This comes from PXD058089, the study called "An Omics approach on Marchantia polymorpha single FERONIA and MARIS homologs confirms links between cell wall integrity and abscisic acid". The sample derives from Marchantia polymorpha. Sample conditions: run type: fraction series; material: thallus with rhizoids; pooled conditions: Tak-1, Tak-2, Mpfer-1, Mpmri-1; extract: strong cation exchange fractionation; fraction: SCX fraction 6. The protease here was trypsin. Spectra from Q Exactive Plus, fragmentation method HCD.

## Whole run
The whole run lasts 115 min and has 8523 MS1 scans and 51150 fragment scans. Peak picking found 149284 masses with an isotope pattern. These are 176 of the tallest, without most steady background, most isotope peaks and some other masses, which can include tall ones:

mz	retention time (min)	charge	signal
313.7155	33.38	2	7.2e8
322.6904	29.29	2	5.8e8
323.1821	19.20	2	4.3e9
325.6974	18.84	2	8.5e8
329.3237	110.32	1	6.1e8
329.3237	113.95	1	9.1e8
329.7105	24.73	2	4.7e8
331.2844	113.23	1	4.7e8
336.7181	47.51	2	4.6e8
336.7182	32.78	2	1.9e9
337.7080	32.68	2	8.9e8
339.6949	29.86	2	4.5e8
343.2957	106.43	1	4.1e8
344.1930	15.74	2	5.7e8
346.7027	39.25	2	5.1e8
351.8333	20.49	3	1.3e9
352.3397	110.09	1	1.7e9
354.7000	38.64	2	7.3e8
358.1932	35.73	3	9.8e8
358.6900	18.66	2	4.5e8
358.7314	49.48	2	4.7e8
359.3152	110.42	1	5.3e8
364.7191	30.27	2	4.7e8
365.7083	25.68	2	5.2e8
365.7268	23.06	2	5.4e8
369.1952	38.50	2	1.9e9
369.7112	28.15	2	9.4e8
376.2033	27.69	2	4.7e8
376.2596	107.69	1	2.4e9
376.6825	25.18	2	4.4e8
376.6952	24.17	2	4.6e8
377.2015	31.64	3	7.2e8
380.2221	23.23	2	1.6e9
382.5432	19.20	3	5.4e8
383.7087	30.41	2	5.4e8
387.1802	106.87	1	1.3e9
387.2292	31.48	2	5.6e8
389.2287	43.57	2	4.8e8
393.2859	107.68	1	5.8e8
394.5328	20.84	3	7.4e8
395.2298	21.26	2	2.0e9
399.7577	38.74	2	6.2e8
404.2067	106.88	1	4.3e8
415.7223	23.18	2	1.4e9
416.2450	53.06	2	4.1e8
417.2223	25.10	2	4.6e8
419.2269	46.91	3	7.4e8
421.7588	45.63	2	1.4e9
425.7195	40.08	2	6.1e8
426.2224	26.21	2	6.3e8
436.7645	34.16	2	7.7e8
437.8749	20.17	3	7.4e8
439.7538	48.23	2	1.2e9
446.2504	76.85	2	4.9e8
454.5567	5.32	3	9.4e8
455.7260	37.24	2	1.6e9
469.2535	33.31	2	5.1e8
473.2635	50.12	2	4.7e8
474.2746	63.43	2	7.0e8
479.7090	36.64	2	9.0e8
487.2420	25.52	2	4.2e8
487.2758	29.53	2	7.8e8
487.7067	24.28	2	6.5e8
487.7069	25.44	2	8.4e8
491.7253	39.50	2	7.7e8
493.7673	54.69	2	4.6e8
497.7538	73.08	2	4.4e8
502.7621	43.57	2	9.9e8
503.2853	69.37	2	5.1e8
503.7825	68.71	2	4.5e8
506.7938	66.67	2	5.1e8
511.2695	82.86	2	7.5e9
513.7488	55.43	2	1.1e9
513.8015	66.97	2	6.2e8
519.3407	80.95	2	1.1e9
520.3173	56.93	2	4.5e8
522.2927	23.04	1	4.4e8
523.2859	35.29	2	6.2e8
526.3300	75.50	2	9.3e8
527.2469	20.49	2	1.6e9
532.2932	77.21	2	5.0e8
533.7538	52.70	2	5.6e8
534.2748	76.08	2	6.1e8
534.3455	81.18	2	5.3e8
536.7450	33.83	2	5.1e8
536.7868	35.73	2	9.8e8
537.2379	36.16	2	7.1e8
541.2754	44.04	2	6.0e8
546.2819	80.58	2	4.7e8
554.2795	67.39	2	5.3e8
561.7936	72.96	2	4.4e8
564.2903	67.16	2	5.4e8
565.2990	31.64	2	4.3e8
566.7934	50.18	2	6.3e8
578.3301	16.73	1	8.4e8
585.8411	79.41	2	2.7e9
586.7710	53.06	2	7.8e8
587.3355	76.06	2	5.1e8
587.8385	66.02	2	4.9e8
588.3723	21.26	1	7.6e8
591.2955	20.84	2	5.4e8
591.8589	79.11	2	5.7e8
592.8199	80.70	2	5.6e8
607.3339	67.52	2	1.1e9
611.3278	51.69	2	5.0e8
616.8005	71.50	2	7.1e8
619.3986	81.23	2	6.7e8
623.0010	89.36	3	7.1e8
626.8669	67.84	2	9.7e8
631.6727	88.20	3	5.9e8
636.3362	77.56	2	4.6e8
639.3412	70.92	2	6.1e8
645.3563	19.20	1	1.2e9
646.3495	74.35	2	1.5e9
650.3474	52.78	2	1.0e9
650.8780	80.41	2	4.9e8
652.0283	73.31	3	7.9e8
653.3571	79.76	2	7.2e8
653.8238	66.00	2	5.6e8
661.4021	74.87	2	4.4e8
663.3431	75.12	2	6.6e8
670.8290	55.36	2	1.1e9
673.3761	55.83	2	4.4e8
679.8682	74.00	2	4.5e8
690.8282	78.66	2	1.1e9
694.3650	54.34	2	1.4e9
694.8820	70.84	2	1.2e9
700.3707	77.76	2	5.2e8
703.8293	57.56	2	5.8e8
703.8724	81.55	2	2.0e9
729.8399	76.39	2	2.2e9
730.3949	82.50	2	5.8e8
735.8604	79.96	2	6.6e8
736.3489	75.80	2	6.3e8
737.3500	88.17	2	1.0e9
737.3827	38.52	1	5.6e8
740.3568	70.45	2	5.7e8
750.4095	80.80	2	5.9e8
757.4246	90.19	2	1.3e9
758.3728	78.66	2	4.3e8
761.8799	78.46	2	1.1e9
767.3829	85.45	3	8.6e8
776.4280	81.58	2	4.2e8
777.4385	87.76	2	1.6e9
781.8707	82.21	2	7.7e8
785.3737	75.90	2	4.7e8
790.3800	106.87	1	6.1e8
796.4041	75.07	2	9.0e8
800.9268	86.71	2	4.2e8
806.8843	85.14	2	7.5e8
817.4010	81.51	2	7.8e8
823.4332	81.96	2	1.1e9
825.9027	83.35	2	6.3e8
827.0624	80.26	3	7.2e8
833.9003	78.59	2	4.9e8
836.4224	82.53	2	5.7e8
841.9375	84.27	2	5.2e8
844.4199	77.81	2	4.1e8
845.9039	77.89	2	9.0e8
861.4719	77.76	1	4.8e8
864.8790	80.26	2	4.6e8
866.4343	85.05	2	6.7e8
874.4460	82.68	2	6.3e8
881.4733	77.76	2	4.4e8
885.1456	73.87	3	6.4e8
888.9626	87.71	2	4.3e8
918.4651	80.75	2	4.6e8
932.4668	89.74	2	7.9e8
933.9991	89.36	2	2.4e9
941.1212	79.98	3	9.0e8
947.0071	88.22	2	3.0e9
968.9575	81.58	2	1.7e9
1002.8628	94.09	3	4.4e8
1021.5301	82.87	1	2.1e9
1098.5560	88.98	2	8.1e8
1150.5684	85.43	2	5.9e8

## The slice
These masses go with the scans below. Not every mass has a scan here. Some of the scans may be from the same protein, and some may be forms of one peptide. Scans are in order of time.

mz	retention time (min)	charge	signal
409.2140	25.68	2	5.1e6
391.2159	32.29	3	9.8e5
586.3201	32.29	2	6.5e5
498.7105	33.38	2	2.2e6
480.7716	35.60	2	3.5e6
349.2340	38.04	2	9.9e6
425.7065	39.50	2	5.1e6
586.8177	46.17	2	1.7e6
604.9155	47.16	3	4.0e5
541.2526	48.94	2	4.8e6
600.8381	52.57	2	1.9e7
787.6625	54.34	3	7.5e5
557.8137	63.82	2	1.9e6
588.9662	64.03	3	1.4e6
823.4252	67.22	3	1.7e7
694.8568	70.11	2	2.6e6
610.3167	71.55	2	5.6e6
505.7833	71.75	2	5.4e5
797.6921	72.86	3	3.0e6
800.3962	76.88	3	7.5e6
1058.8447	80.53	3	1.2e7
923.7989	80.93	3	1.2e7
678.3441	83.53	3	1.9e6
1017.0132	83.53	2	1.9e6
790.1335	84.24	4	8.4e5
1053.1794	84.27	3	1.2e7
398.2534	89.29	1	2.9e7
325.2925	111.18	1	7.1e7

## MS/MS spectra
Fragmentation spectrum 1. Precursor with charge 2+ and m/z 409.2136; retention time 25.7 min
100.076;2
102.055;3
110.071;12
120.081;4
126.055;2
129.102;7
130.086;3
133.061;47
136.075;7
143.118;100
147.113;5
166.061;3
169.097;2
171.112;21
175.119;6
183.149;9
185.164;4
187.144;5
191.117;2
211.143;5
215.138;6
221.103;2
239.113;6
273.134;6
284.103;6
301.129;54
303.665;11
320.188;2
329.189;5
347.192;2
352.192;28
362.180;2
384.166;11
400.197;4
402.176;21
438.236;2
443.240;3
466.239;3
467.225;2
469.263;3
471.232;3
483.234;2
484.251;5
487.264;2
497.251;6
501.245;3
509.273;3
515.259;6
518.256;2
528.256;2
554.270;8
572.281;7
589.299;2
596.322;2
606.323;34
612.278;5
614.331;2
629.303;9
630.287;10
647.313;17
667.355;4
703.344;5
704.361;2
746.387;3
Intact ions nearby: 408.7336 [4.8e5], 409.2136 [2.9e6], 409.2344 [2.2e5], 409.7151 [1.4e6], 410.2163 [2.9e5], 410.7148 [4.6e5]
Best candidate: AVYHTLN (prob. 0.99)
Source protein: V-type proton ATPase subunit a (AXG93_1971s1020, A0A176WJ14)
Identified fragments: imm H 110.071 | y1 133.061 | imm Y 136.075 | a2 143.118 | b2 171.112 | internal TL-CO 187.144 | internal TL 215.138 | internal HT-H2O 221.103 | internal HT 239.113 | internal YH-CO 273.134 | internal YH 301.129 | y3 347.192 | internal YHT-H2O 384.166 | internal VYH 400.197 | internal YHT 402.176 | a4 443.240 | y4-H2O 466.239 | y4-NH3 467.225 | b4 471.232 | y4 484.251 | internal VYHT 501.245 | internal YHTL 515.259 | b5-H2O 554.270 | b5 572.281 | y5-H2O 629.303 | y5-NH3 630.287 | y5 647.313 | b6-H2O 667.355 | y6 746.387

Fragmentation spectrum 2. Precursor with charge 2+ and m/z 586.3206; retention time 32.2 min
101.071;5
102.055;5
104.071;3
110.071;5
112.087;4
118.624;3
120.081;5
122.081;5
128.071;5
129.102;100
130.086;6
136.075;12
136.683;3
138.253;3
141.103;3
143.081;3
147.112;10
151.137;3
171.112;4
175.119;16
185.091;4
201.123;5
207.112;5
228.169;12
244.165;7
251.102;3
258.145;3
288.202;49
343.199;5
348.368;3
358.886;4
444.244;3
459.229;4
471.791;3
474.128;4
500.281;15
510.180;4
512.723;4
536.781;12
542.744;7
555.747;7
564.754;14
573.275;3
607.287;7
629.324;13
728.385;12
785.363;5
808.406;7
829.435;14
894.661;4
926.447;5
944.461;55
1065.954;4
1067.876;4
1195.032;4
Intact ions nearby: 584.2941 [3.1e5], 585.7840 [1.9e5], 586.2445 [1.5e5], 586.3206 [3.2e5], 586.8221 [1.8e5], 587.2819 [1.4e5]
Best candidate: VKDTVEPDLR (prob. 0.99)
Source protein: GRIP domain-containing protein (Mp_1g14280, A0AAF6AQ19)
Identified fragments: imm E 102.055 | imm R-NH3 112.087 | y1 175.119 | internal TV 201.123 | b2 228.169 | y2 288.202 | b3 343.199 | b4 444.244 | y4 500.281 | y9++ 536.781 | y5 629.324 | y6 728.385 | y7 829.435 | y8-H2O 926.447 | y8 944.461

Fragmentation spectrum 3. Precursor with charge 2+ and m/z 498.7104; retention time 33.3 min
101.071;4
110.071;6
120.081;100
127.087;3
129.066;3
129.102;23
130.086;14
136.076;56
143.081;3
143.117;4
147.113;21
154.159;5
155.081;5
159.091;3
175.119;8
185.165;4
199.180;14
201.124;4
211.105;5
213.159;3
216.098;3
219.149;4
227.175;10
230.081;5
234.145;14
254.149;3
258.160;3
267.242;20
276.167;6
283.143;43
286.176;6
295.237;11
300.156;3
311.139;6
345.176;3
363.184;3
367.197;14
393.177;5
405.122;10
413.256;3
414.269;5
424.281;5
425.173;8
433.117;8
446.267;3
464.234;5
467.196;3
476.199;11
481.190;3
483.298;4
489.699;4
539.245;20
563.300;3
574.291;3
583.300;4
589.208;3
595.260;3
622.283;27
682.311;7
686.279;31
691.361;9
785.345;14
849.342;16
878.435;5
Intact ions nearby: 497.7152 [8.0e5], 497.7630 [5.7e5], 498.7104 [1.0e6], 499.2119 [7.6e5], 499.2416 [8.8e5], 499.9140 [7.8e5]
Best candidate: FYM[Oxidation]GDGYK (prob. 0.99)
Source protein: V-type proton ATPase subunit a (AXG93_1971s1020, A0A176WJ14)
Identified fragments: imm F 120.081 | y1-H2O 129.102 | y1-NH3 130.086 | imm Y 136.076 | y1 147.113 | a2 283.143 | b2 311.139 | y3 367.197 | y7-CH4SO++ 393.177 | y7++ 425.173 | precursor-H2O++ 489.699 | y5 539.245 | y6-CH4SO 622.283 | y6 686.279 | y7-CH4SO 785.345 | y7 849.342

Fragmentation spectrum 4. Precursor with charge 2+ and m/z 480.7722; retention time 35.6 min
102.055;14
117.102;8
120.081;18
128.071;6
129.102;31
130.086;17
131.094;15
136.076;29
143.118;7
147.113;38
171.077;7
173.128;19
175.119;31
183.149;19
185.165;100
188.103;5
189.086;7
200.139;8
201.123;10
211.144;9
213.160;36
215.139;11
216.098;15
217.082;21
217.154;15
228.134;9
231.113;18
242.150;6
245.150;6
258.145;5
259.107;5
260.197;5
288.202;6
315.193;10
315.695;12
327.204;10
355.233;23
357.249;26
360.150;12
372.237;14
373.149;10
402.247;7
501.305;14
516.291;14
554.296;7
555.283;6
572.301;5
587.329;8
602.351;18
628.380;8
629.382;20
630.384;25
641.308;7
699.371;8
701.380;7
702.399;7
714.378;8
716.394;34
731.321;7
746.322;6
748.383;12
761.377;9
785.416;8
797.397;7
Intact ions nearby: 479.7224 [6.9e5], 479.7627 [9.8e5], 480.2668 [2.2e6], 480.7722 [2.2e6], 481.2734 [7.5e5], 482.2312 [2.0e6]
Best candidate: VTIGSQDLK (prob. 0.45); or anything else (prob. 0.55)
Source protein: RNA helicase (AXG93_1440s1000, A0A176W1V5), if the peptide is right
Identified fragments: y1-H2O 129.102 | y1-NH3 130.086 | y1 147.113 | a2 173.128 | b2 201.123 | y2 260.197 | y5-H2O 572.301 | b8-NH3 797.397

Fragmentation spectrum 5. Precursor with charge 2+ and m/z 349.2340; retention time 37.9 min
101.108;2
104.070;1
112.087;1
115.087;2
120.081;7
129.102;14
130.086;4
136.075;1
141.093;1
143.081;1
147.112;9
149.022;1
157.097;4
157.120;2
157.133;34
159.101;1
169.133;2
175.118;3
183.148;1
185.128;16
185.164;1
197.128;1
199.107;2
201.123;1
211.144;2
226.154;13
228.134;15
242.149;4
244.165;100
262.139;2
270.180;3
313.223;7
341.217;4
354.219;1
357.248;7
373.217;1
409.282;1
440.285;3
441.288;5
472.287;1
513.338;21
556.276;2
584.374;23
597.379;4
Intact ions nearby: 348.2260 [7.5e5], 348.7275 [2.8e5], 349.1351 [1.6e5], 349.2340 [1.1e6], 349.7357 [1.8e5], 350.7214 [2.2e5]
Best candidate: LVGALPK (prob. 0.80); or anything else (prob. 0.20)
Source protein: non-specific serine/threonine protein kinase (Mp_7g02390, A0AAF6BVD5), if the peptide is right
Identified fragments: imm K 101.108 | y1-H2O 129.102 | y1-NH3 130.086 | y1 147.112 | internal VG 157.097 | internal AL-CO 157.133 | internal LP-CO 183.148 | internal AL 185.128 | a2 185.164 | internal LP 211.144 | y2-H2O 226.154 | internal VGA 228.134 | internal GAL 242.149 | y2 244.165 | b3 270.180 | a4 313.223 | b4 341.217 | y3 357.248 | y6 584.374

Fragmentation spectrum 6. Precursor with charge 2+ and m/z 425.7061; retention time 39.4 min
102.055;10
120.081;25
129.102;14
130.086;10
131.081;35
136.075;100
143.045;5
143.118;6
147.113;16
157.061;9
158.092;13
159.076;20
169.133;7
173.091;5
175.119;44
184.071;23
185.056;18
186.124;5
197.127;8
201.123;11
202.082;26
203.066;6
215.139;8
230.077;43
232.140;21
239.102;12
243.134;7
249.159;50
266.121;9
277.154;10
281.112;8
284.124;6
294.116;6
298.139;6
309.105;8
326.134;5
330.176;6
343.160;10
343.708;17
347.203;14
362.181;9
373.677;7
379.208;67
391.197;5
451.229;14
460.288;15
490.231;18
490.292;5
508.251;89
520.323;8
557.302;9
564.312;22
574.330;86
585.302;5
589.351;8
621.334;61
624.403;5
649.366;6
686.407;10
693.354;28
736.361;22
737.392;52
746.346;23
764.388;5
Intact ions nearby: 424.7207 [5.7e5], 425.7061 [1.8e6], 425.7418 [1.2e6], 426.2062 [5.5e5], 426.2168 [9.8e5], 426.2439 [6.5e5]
Best candidate: NDLEFGR (prob. 0.99)
Source protein: Lipoxygenase (AXG93_3943s1160, A0A176WF32)
Identified fragments: imm E 102.055 | imm F 120.081 | y1-NH3 158.092 | y1 175.119 | a2 202.082 | b2 230.077 | y2 232.140 | b3-NH3 326.134 | b3 343.160 | y3-NH3 362.181 | y3 379.208 | y4 508.251 | y5 621.334 | y6 736.361
Further peaks fit a co-eluting peptide: IYNITAR [z=2] - b2 277.154 | y3 347.203 | b3 391.197 | y4 460.288 | y5 574.330 | y6 737.392

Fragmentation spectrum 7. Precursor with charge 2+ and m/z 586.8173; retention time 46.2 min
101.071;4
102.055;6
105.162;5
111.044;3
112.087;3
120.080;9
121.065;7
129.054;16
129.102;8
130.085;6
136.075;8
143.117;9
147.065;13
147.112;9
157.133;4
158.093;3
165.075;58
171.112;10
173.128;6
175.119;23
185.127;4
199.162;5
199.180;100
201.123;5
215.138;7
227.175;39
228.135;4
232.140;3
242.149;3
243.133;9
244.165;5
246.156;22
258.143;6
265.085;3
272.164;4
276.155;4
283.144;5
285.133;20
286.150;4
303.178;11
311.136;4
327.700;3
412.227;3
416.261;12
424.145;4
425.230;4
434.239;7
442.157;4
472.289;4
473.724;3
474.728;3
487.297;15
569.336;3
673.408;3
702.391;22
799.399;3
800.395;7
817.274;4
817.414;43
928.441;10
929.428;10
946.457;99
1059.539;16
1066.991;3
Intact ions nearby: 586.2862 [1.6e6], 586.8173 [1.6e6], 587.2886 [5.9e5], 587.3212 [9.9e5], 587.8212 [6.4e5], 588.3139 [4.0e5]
Best candidate: LLEDNTALQR (prob. 0.99)
Source protein: GRIP domain-containing protein (Mp_1g14280, A0AAF6AQ19)
Identified fragments: imm Q 101.071 | imm E 102.055 | imm R-NH3 112.087 | internal AL-CO 157.133 | y1-NH3 158.093 | y1 175.119 | internal AL 185.127 | a2 199.180 | internal LE-CO 215.138 | b2 227.175 | internal LQ 242.149 | internal LE 243.133 | y2-NH3 286.150 | y2 303.178 | y3 416.261 | y4 487.297 | y6 702.391 | y7-H2O 799.399 | y7-NH3 800.395 | y7 817.414 | y8-H2O 928.441 | y8-NH3 929.428 | y8 946.457 | y9 1059.539

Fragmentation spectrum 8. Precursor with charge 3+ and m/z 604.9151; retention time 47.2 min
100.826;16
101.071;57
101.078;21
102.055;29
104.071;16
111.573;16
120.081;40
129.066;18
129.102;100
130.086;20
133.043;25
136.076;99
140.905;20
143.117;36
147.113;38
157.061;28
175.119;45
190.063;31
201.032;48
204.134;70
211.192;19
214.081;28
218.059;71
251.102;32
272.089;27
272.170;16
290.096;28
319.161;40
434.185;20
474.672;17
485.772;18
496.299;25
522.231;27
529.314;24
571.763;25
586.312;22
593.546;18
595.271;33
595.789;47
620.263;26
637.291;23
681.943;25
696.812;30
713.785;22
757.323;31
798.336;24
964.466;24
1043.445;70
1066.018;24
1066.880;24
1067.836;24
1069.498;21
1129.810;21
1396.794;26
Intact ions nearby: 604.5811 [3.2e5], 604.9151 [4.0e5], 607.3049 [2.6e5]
Best candidate: unassigned

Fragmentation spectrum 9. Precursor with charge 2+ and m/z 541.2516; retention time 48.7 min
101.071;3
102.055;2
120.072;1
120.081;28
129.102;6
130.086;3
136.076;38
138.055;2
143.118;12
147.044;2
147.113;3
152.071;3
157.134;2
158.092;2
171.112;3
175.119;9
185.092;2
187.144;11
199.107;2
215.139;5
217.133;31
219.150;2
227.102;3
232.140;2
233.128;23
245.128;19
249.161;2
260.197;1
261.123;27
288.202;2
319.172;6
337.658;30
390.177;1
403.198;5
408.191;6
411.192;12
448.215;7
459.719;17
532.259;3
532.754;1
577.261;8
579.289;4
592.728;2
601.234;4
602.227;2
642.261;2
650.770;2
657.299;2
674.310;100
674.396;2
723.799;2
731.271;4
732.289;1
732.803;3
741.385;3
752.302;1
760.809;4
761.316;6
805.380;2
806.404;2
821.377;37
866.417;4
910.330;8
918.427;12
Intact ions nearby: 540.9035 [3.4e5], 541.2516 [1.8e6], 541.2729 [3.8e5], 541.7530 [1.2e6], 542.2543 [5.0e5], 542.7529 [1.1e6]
Best candidate: YPFPEEGSR (prob. 0.99)
Source protein: V-type proton ATPase subunit a (AXG93_1971s1020, A0A176WJ14)
Identified fragments: imm E 102.055 | imm F 120.081 | imm Y 136.076 | y1-NH3 158.092 | y1 175.119 | internal PE-CO 199.107 | internal PF-CO 217.133 | internal PE 227.102 | a2 233.128 | internal PF 245.128 | b2 261.123 | y3 319.172 | y6++ 337.658 | b3-H2O 390.177 | b3 408.191 | y7++ 411.192 | y4 448.215 | y8++ 459.719 | y5 577.261 | y6 674.310 | y7 821.377 | y8 918.427

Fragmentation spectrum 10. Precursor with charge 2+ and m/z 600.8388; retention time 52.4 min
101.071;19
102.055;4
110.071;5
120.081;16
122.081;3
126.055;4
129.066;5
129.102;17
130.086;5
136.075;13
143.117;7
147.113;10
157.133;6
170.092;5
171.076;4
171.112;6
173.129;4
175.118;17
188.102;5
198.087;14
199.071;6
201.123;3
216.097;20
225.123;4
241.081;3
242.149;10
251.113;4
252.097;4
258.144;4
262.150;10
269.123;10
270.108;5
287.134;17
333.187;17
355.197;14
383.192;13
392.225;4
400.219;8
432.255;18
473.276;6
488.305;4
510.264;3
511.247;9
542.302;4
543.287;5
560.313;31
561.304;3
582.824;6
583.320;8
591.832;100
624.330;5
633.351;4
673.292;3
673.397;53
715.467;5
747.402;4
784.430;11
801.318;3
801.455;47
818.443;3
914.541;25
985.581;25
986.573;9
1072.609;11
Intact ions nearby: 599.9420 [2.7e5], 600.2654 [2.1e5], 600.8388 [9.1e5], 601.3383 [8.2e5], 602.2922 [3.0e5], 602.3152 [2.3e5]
Best candidate: QSALQLQVASR (prob. 0.99)
Source protein: V-type proton ATPase subunit a (AXG93_1971s1020, A0A176WJ14)
Identified fragments: a1 101.071 | internal VA-CO 143.117 | internal VA 171.112 | y1 175.118 | a2 188.102 | b2-H2O 198.087 | b2-NH3 199.071 | b2 216.097 | internal LQ 242.149 | internal VAS 258.144 | y2 262.150 | b3-H2O 269.123 | b3-NH3 270.108 | b3 287.134 | y3 333.187 | b4-NH3 383.192 | y7-H2O++ 392.225 | b4 400.219 | y4 432.255 | b5-H2O 510.264 | b5-NH3 511.247 | y5-H2O 542.302 | y5-NH3 543.287 | y5 560.313 | precursor-H2O++ 591.832 | b6-NH3 624.330 | y6 673.397 | y7-NH3 784.430 | y7 801.455 | y8 914.541 | y9 985.581 | y10 1072.609

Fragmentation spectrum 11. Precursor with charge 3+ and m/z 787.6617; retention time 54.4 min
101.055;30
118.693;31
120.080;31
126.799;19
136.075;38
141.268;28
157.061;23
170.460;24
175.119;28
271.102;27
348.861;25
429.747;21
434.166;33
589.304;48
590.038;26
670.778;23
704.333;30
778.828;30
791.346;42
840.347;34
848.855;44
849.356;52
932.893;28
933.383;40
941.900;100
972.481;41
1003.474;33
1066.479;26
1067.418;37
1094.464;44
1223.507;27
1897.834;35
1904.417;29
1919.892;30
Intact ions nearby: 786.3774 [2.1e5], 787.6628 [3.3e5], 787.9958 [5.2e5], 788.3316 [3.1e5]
Best candidate: not identified

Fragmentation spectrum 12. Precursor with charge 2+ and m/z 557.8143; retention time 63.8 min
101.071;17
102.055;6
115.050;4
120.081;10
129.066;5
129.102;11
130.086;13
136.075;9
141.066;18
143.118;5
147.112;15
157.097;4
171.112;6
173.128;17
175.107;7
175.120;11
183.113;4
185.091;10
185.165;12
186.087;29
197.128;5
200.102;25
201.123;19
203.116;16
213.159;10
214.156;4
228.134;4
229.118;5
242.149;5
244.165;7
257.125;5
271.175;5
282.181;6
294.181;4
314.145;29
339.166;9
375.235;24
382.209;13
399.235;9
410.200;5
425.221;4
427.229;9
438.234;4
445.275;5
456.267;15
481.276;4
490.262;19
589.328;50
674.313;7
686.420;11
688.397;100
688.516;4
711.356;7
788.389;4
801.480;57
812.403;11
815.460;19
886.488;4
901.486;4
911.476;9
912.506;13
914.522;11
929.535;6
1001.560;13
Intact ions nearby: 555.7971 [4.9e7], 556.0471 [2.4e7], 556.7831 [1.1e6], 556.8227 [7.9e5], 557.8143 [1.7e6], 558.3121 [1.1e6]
Best candidate: GGAQIVVDSLR (prob. 0.99)
Source protein: GRIP domain-containing protein (Mp_1g14280, A0AAF6AQ19)
Identified fragments: imm Q 101.071 | b2 115.050 | internal GA 129.066 | y1 175.120 | internal IV-CO 185.165 | b3 186.087 | internal AQ 200.102 | internal IV 213.159 | internal QI-CO 214.156 | internal QI 242.149 | internal GAQ 257.125 | y2-NH3 271.175 | b4 314.145 | y3 375.235 | a5 399.235 | b5-NH3 410.200 | b5 427.229 | y8-H2O++ 456.267 | y4 490.262 | y5 589.328 | y6 688.397 | y7 801.480 | y8-NH3 912.506 | y8 929.535
Further peaks fit a co-eluting peptide: LSVEQLQAVK [z=2] - y1 147.112 | b2 201.123 | y4 445.275 | y6 686.420 | y7 815.460 | y8 914.522 | y9 1001.560

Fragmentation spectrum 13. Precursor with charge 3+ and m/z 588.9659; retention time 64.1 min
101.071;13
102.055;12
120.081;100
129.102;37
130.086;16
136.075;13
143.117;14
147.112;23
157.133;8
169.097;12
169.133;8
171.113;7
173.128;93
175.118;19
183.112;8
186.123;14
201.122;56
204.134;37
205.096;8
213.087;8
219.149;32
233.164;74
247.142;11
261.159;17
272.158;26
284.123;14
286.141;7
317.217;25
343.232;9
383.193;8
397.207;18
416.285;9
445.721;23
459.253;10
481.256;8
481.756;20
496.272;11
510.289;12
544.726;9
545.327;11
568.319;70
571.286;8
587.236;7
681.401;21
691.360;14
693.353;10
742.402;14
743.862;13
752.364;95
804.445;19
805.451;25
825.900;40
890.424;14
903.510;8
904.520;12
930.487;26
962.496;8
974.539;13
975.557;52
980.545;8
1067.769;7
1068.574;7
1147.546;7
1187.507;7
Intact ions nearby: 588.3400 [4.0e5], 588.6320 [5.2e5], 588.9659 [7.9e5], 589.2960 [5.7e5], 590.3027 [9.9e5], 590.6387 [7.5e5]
Best candidate: IFGGGGKDDGDTVEVLGK isolated at M+1 (prob. 0.99)
Source protein: Lipoxygenase (AXG93_3943s1160, A0A176WF32)
Identified fragments: imm E 102.055 | imm F 120.081 | y1-H2O 129.102 | y1-NH3 130.086 | y1 147.112 | y2-H2O 186.123 | y2 204.134 | a2 233.164 | b2 261.159 | y3 317.217 | y4 416.285 | y9++ 459.253 | y5 545.327 | y16++ 752.364 | y17++ 825.900 | y11 1147.546

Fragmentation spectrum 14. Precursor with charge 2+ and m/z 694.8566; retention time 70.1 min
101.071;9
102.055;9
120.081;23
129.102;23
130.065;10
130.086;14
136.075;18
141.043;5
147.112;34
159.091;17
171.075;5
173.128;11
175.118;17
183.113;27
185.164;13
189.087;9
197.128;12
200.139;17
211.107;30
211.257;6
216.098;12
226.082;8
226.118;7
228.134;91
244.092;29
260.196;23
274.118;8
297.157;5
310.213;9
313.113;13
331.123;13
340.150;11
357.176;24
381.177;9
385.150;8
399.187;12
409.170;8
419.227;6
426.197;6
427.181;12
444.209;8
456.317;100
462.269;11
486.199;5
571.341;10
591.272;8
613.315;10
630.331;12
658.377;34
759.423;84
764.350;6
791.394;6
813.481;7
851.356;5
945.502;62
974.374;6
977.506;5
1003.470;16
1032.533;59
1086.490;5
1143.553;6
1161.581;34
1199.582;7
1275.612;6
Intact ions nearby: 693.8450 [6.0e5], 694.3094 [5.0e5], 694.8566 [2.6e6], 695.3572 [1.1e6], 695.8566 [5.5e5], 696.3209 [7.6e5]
Best candidate: LNESWTSDPVIK (prob. 0.99)
Source protein: Lipoxygenase (AXG93_3943s1160, A0A176WF32)
Identified fragments: imm E 102.055 | y1-H2O 129.102 | y1-NH3 130.086 | y1 147.112 | imm W 159.091 | internal TS-H2O 171.075 | internal TS 189.087 | internal PV 197.128 | a2 200.139 | b2-NH3 211.107 | internal NE-CO 216.098 | internal NE-H2O 226.082 | b2 228.134 | internal NE 244.092 | y2 260.196 | internal SW 274.118 | internal PVI 310.213 | internal NES-H2O 313.113 | internal NES 331.123 | b3-NH3 340.150 | b3 357.176 | internal SDPV 399.187 | b4-H2O 426.197 | b4-NH3 427.181 | b4 444.209 | y4 456.317 | y5 571.341 | y6 658.377 | y7 759.423 | y8 945.502 | y9 1032.533 | y10 1161.581 | y11 1275.612

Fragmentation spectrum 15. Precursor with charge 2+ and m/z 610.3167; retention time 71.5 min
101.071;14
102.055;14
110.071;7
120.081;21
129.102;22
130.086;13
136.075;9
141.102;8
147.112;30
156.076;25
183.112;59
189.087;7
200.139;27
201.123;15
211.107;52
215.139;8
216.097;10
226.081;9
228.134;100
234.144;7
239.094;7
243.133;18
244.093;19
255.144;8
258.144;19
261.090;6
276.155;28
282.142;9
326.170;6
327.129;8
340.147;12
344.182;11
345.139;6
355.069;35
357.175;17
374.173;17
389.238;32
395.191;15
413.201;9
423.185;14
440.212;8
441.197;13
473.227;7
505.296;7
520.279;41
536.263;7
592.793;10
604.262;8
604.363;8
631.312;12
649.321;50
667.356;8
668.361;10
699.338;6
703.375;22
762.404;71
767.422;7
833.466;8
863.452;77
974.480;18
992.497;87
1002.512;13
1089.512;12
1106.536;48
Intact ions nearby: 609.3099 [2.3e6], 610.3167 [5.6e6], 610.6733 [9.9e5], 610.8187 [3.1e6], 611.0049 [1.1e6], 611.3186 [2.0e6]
Best candidate: LNETLEMLEK (prob. 0.99)
Source protein: Uncharacterized protein (AXG93_763s1000, A0A176WPL4)
Identified fragments: imm E 102.055 | y1-H2O 129.102 | y1-NH3 130.086 | y1 147.112 | a2 200.139 | b2-NH3 211.107 | internal TL 215.139 | internal NE-CO 216.097 | internal NE-H2O 226.081 | b2 228.134 | internal LE 243.133 | internal NE 244.093 | y2-H2O 258.144 | internal EM 261.090 | y2 276.155 | internal ETL-H2O 326.170 | internal NET-H2O 327.129 | b3-NH3 340.147 | internal ETL 344.182 | internal NET 345.139 | b3 357.175 | internal LEM 374.173 | y3 389.238 | b4-H2O 440.212 | b4-NH3 441.197 | y4 520.279 | y5-H2O 631.312 | y5 649.321 | y6 762.404 | y7 863.452 | y8-H2O 974.480 | y8 992.497 | y9-NH3 1089.512 | y9 1106.536

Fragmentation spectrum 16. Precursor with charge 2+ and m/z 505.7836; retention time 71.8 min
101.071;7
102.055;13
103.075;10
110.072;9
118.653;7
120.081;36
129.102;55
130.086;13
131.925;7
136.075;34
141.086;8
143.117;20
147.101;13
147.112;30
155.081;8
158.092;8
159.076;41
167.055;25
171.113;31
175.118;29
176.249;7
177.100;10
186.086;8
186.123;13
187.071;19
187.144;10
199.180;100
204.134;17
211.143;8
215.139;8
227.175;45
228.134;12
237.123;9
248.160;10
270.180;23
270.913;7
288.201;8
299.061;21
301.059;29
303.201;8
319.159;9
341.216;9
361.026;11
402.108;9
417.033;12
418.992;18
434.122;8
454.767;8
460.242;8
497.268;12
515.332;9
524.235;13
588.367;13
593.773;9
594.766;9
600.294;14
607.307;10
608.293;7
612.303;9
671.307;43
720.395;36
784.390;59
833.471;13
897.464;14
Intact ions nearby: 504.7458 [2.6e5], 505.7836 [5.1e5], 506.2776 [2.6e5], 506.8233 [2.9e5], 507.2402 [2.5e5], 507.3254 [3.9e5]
Best candidate: LLIFM[Oxidation]ETK (prob. 0.99)
Source protein: RNA helicase (AXG93_1440s1000, A0A176W1V5)
Identified fragments: imm E 102.055 | imm F 120.081 | y1-H2O 129.102 | y1-NH3 130.086 | y1 147.112 | a2 199.180 | b2 227.175 | y2 248.160 | y4-CH4SO 460.242 | precursor-NH3++ 497.268 | y4 524.235 | y5-CH4SO 607.307 | y5 671.307 | y6-CH4SO 720.395 | y6 784.390 | y7-CH4SO 833.471 | y7 897.464

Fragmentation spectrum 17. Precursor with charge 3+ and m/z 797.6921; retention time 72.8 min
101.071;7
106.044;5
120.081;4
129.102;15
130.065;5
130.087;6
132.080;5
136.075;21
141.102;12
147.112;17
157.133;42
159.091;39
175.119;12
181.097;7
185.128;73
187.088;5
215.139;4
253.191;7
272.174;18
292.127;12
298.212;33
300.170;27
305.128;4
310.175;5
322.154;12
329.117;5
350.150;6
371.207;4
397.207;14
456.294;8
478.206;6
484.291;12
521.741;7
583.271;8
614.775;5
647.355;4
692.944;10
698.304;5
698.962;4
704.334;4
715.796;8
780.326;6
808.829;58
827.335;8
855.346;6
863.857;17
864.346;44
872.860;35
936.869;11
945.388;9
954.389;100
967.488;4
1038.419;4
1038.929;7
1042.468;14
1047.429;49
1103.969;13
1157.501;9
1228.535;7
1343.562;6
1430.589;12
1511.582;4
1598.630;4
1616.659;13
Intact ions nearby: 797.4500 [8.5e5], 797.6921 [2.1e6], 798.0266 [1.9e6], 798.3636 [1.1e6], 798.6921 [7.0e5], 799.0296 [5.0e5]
Best candidate: ALLWYQGESDADSKEDADSYK (prob. 0.99)
Source protein: Sialate O-acetylesterase domain-containing protein (Mp_1g17750, A0AAF6ARB0)
Identified fragments: imm Q 101.071 | y1-H2O 129.102 | y1-NH3 130.087 | imm Y 136.075 | y1 147.112 | a2 157.133 | imm W 159.091 | b2 185.128 | internal LW-CO 272.174 | internal YQ 292.127 | b3 298.212 | internal LW 300.170 | y2 310.175 | internal WY-CO 322.154 | internal WY 350.150 | y3 397.207 | a4 456.294 | internal WYQ 478.206 | b4 484.291 | y9++ 521.741 | y5 583.271 | y11++ 614.775 | b5 647.355 | y6 698.304 | y13++ 715.796 | y14++ 780.326 | y15++ 808.829 | y7 827.335 | y16-H2O++ 863.857 | y16-NH3++ 864.346 | y16++ 872.860 | y17-H2O++ 945.388 | y17++ 954.389 | y18-H2O++ 1038.419 | y18-NH3++ 1038.929 | y9 1042.468 | y18++ 1047.429 | y19++ 1103.969 | y10 1157.501 | y11 1228.535 | y12 1343.562 | y13 1430.589 | y15-H2O 1598.630 | y15 1616.659

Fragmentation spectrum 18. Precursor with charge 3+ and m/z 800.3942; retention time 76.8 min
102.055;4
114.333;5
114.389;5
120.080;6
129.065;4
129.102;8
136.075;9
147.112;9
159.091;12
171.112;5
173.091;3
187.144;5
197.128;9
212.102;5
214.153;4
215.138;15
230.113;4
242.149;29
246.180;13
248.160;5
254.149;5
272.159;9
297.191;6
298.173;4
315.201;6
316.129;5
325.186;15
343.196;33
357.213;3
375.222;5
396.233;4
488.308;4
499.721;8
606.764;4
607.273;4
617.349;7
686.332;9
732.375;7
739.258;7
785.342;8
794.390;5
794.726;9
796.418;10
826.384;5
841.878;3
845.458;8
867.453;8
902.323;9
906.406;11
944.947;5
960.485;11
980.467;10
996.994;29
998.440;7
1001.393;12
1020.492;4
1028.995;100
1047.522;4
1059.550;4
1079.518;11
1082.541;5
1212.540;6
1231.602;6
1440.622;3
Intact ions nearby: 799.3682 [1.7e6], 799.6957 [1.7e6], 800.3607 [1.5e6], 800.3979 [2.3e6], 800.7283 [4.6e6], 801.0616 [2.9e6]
Best candidate: AGLTPAARPAM[Oxidation]DGDVDLDELEVK (prob. 0.99)
Source protein: V-type proton ATPase subunit a (AXG93_1971s1020, A0A176WJ14)
Identified fragments: imm E 102.055 | b2 129.065 | y1-H2O 129.102 | y1 147.112 | internal GL 171.112 | internal LT-CO 187.144 | internal LT-H2O 197.128 | a3 214.153 | internal LT 215.138 | b3 242.149 | y2 246.180 | internal GLT-H2O 254.149 | internal GLT 272.159 | a4 315.201 | internal PAM[Oxidation] 316.129 | b4-H2O 325.186 | b4 343.196 | y3-H2O 357.213 | y3 375.222 | internal PAAR 396.233 | y4 488.308 | y5 617.349 | y6 732.375 | precursor-H2O+++ 794.390 | precursor-NH3+++ 794.726 | y7 845.458 | y17++ 944.947 | y8 960.485 | y18++ 980.467 | y19-CH4SO++ 996.994 | y19++ 1028.995 | y20-CH4SO++ 1047.522 | y9 1059.550 | y20++ 1079.518 | y11 1231.602

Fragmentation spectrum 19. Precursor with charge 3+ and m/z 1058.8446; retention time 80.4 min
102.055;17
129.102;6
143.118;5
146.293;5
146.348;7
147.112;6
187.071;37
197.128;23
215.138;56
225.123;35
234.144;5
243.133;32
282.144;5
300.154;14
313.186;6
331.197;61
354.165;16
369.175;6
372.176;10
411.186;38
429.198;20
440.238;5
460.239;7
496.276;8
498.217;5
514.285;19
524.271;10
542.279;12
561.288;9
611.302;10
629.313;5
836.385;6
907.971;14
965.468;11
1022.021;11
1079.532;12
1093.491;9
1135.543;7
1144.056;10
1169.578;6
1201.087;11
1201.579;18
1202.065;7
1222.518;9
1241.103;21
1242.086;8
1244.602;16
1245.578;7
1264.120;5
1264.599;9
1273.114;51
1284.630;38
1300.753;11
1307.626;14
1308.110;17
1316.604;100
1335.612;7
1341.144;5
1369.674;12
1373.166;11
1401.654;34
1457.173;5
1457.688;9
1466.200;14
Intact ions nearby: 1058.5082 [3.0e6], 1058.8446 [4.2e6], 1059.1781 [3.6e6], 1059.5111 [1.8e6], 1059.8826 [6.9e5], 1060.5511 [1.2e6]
Best candidate: ELEGLSGSNEDIDRPLLLEQEM[Oxidation]QTEPSK isolated at M+1 (prob. 0.99)
Source protein: V-type proton ATPase subunit a (AXG93_1971s1020, A0A176WJ14)
Identified fragments: a1 102.055 | y1-H2O 129.102 | y1 147.112 | internal EG 187.071 | a2 215.138 | b2-H2O 225.123 | y2 234.144 | b2 243.133 | internal LEG-H2O 282.144 | internal LEG 300.154 | y3-H2O 313.186 | y3 331.197 | b3-H2O 354.165 | b3 372.176 | b4-H2O 411.186 | b4 429.198 | y4 460.239 | a5 514.285 | b5-H2O 524.271 | b5 542.279 | y5 561.288 | b6-H2O 611.302 | b6 629.313 | y7 836.385 | y15++ 907.971 | y16++ 965.468 | y17++ 1022.021 | y18++ 1079.532 | y9 1093.491 | y19-NH3++ 1135.543 | y19++ 1144.056 | b21++ 1169.578 | y20++ 1201.087 | y20++ iso1 1201.579 | y10 1222.518 | y22-CH4SO++ 1241.103 | y21++ 1244.602 | y22-H2O++ 1264.120 | y22-NH3++ 1264.599 | y22++ 1273.114 | y23-CH4SO++ 1284.630 | y23-H2O++ 1307.626 | y23-NH3++ 1308.110 | y23++ 1316.604 | y11 1335.612 | y25-CH4SO++ 1369.674 | y24++ 1373.166 | y25++ 1401.654 | y26-H2O++ 1457.173 | y26-NH3++ 1457.688 | y26++ 1466.200

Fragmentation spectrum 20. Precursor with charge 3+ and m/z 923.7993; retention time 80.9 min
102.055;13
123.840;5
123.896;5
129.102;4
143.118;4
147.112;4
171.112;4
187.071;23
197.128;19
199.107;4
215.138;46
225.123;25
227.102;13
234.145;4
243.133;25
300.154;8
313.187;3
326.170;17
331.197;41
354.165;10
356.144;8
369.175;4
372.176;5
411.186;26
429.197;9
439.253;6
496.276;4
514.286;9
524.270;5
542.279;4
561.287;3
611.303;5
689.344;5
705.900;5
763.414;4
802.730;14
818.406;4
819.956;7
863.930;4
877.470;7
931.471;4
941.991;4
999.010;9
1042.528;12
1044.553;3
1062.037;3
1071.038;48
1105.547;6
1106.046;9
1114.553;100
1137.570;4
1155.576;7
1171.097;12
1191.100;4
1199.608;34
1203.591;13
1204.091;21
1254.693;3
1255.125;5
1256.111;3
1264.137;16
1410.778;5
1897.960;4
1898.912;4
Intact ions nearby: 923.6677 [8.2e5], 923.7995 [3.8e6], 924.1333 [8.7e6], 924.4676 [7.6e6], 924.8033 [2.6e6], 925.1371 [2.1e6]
Best candidate: ELEGLSGSNEDIDRPLLLEQTEPSK (prob. 0.99)
Source protein: a variant or close relative of V-type proton ATPase subunit a (AXG93_1971s1020, A0A176WJ14)
Identified fragments: a1 102.055 | y1-H2O 129.102 | internal GL-CO 143.118 | y1 147.112 | internal GL 171.112 | internal EG 187.071 | internal EP-CO 199.107 | a2 215.138 | b2-H2O 225.123 | internal EP 227.102 | y2 234.145 | b2 243.133 | internal LEG 300.154 | y3-H2O 313.187 | y3 331.197 | b3-H2O 354.165 | b3 372.176 | b4-H2O 411.186 | b4 429.197 | a5 514.286 | b5-H2O 524.270 | b5 542.279 | y5 561.287 | b6-H2O 611.303 | y6 689.344 | y12++ 705.900 | y13++ 763.414 | y14++ 819.956 | y15++ 877.470 | y8 931.471 | y16++ 941.991 | y17++ 999.010 | y18++ 1042.528 | y9 1044.553 | y19-H2O++ 1062.037 | y19++ 1071.038 | y20-H2O++ 1105.547 | y20-NH3++ 1106.046 | y20++ 1114.553 | b21++ 1155.576 | y21++ 1171.097 | y22-NH3++ 1191.100 | y22++ 1199.608 | y11 1254.693 | y23-H2O++ 1255.125 | y23++ 1264.137

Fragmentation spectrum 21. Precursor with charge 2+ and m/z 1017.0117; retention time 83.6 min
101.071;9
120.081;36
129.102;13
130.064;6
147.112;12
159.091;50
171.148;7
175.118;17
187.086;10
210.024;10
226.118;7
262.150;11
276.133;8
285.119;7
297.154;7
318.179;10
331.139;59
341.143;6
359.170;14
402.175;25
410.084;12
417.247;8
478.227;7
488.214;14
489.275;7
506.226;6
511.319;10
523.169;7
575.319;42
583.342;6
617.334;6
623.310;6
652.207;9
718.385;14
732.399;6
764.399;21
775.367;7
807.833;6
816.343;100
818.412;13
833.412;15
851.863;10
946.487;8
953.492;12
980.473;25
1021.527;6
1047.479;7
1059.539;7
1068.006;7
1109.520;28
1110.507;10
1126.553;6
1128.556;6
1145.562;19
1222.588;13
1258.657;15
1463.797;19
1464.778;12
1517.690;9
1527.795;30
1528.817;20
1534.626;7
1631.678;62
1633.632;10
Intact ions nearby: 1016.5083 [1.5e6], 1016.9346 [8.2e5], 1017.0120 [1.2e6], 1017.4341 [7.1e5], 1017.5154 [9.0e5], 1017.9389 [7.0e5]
Best candidate: AGFTEPTAIQAQGWPM[Oxidation]ALK (prob. 0.90)
Source protein: RNA helicase (AXG93_1440s1000, A0A176W1V5)
Identified fragments: a2 101.071 | imm F 120.081 | y1-H2O 129.102 | y1 147.112 | imm W 159.091 | b3 276.133 | b4-H2O 359.170 | a5 478.227 | b5-H2O 488.214 | b5 506.226 | y5-CH4SO 511.319 | y5 575.319 | y14-CH4SO++ 732.399 | y14++ 764.399 | b8 775.367 | y7 818.412 | y8 946.487 | y10-NH3 1128.556 | y10 1145.562 | y11 1258.657 | y14-CH4SO 1463.797 | y14 1527.795

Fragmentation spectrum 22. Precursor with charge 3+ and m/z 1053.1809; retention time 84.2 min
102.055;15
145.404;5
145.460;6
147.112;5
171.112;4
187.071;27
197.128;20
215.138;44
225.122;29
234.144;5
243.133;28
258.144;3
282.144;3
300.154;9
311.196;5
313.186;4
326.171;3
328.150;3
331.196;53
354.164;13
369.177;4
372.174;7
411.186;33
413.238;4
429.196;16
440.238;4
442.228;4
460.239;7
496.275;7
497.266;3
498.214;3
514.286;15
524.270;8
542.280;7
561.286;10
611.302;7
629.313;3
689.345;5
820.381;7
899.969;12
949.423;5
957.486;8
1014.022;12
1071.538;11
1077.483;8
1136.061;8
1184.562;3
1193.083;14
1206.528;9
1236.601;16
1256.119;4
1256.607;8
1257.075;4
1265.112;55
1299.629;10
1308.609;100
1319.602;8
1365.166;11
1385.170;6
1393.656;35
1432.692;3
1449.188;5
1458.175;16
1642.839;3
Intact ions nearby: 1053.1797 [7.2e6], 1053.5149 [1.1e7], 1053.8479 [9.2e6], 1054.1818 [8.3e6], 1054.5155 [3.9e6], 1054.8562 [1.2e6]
Best candidate: ELEGLSGSNEDIDRPLLLEQEMQTEPSK (prob. 0.99)
Source protein: V-type proton ATPase subunit a (AXG93_1971s1020, A0A176WJ14)
Identified fragments: a1 102.055 | y1 147.112 | internal GL 171.112 | internal EG 187.071 | a2 215.138 | b2-H2O 225.122 | y2 234.144 | b2 243.133 | internal GLS 258.144 | internal LEG-H2O 282.144 | internal LEG 300.154 | y3-H2O 313.186 | internal TEP 328.150 | y3 331.196 | b3-H2O 354.164 | b3 372.174 | b4-H2O 411.186 | internal LEGL 413.238 | b4 429.196 | y4-H2O 442.228 | y4 460.239 | a5 514.286 | b5-H2O 524.270 | b5 542.280 | y5 561.286 | b6-H2O 611.302 | b6 629.313 | y6 689.345 | y7 820.381 | y15++ 899.969 | y8 949.423 | y16++ 957.486 | y17++ 1014.022 | y18++ 1071.538 | y9 1077.483 | y19++ 1136.061 | y20-NH3++ 1184.562 | y20++ 1193.083 | y10 1206.528 | y21++ 1236.601 | y22-NH3++ 1256.607 | y22++ 1265.112 | y23-H2O++ 1299.629 | y23++ 1308.609 | y11 1319.602 | y24++ 1365.166 | y25-NH3++ 1385.170 | y12 1432.692 | y26-H2O++ 1449.188 | y14 1642.839

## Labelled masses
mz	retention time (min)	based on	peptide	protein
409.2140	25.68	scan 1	AVYHTLN	V-type proton ATPase subunit a (A0A176WJ14)
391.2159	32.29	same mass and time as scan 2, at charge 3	VKDTVEPDLR	GRIP domain-containing protein (A0AAF6AQ19)
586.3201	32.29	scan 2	VKDTVEPDLR	GRIP domain-containing protein (A0AAF6AQ19)
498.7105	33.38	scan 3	FYM[Oxidation]GDGYK	V-type proton ATPase subunit a (A0A176WJ14)
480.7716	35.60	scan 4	VTIGSQDLK (only a guess)	RNA helicase (A0A176W1V5), if the peptide is right
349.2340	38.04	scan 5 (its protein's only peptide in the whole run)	LVGALPK (uncertain)	non-specific serine/threonine protein kinase (A0AAF6BVD5), if the peptide is right (rests on one peptide)
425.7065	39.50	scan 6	NDLEFGR	Lipoxygenase (A0A176WF32)
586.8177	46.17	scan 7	LLEDNTALQR	GRIP domain-containing protein (A0AAF6AQ19)
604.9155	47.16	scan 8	unassigned	-
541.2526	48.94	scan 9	YPFPEEGSR	V-type proton ATPase subunit a (A0A176WJ14)
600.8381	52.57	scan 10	QSALQLQVASR	V-type proton ATPase subunit a (A0A176WJ14)
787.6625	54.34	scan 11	unassigned	-
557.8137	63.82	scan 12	GGAQIVVDSLR	GRIP domain-containing protein (A0AAF6AQ19)
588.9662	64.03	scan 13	IFGGGGKDDGDTVEVLGK isolated at M+1	Lipoxygenase (A0A176WF32)
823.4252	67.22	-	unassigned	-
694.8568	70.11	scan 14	LNESWTSDPVIK	Lipoxygenase (A0A176WF32)
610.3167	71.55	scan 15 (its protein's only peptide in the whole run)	LNETLEMLEK	Uncharacterized protein (A0A176WPL4) (rests on one peptide)
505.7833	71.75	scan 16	LLIFM[Oxidation]ETK	RNA helicase (A0A176W1V5)
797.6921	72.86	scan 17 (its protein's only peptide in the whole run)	ALLWYQGESDADSKEDADSYK	Sialate O-acetylesterase domain-containing protein (A0AAF6ARB0) (rests on one peptide)
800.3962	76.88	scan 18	AGLTPAARPAM[Oxidation]DGDVDLDELEVK	V-type proton ATPase subunit a (A0A176WJ14)
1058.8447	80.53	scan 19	ELEGLSGSNEDIDRPLLLEQEM[Oxidation]QTEPSK isolated at M+1	V-type proton ATPase subunit a (A0A176WJ14)
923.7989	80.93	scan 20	ELEGLSGSNEDIDRPLLLEQTEPSK	a variant or close relative of V-type proton ATPase subunit a (A0A176WJ14)
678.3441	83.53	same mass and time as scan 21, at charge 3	AGFTEPTAIQAQGWPM[Oxidation]ALK	RNA helicase (A0A176W1V5)
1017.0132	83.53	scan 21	AGFTEPTAIQAQGWPM[Oxidation]ALK	RNA helicase (A0A176W1V5)
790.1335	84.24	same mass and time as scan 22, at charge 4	ELEGLSGSNEDIDRPLLLEQEMQTEPSK	V-type proton ATPase subunit a (A0A176WJ14)
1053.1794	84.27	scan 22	ELEGLSGSNEDIDRPLLLEQEMQTEPSK	V-type proton ATPase subunit a (A0A176WJ14)
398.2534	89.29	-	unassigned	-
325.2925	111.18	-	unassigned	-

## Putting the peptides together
- Scans 1, 3, 9, 10, 18, 19, 20 and 22: 7 peptides of V-type proton ATPase subunit a (AXG93_1971s1020, A0A176WJ14) or of its close relatives.
- Scans 2, 7 and 12: 3 peptides of GRIP domain-containing protein (Mp_1g14280, A0AAF6AQ19). These scans cover residues 124-134, 927-936 and 974-983 of its 1161 residues.
- Scans 6, 13 and 14: 3 peptides of Lipoxygenase (AXG93_3943s1160, A0A176WF32). These scans cover residues 90-107, 452-458 and 883-894 of its 953 residues.
- Scans 16 and 21: 2 peptides of RNA helicase (AXG93_1440s1000, A0A176W1V5). These scans cover residues 239-257 and 469-476 of its 701 residues. Scan 4 may belong here too.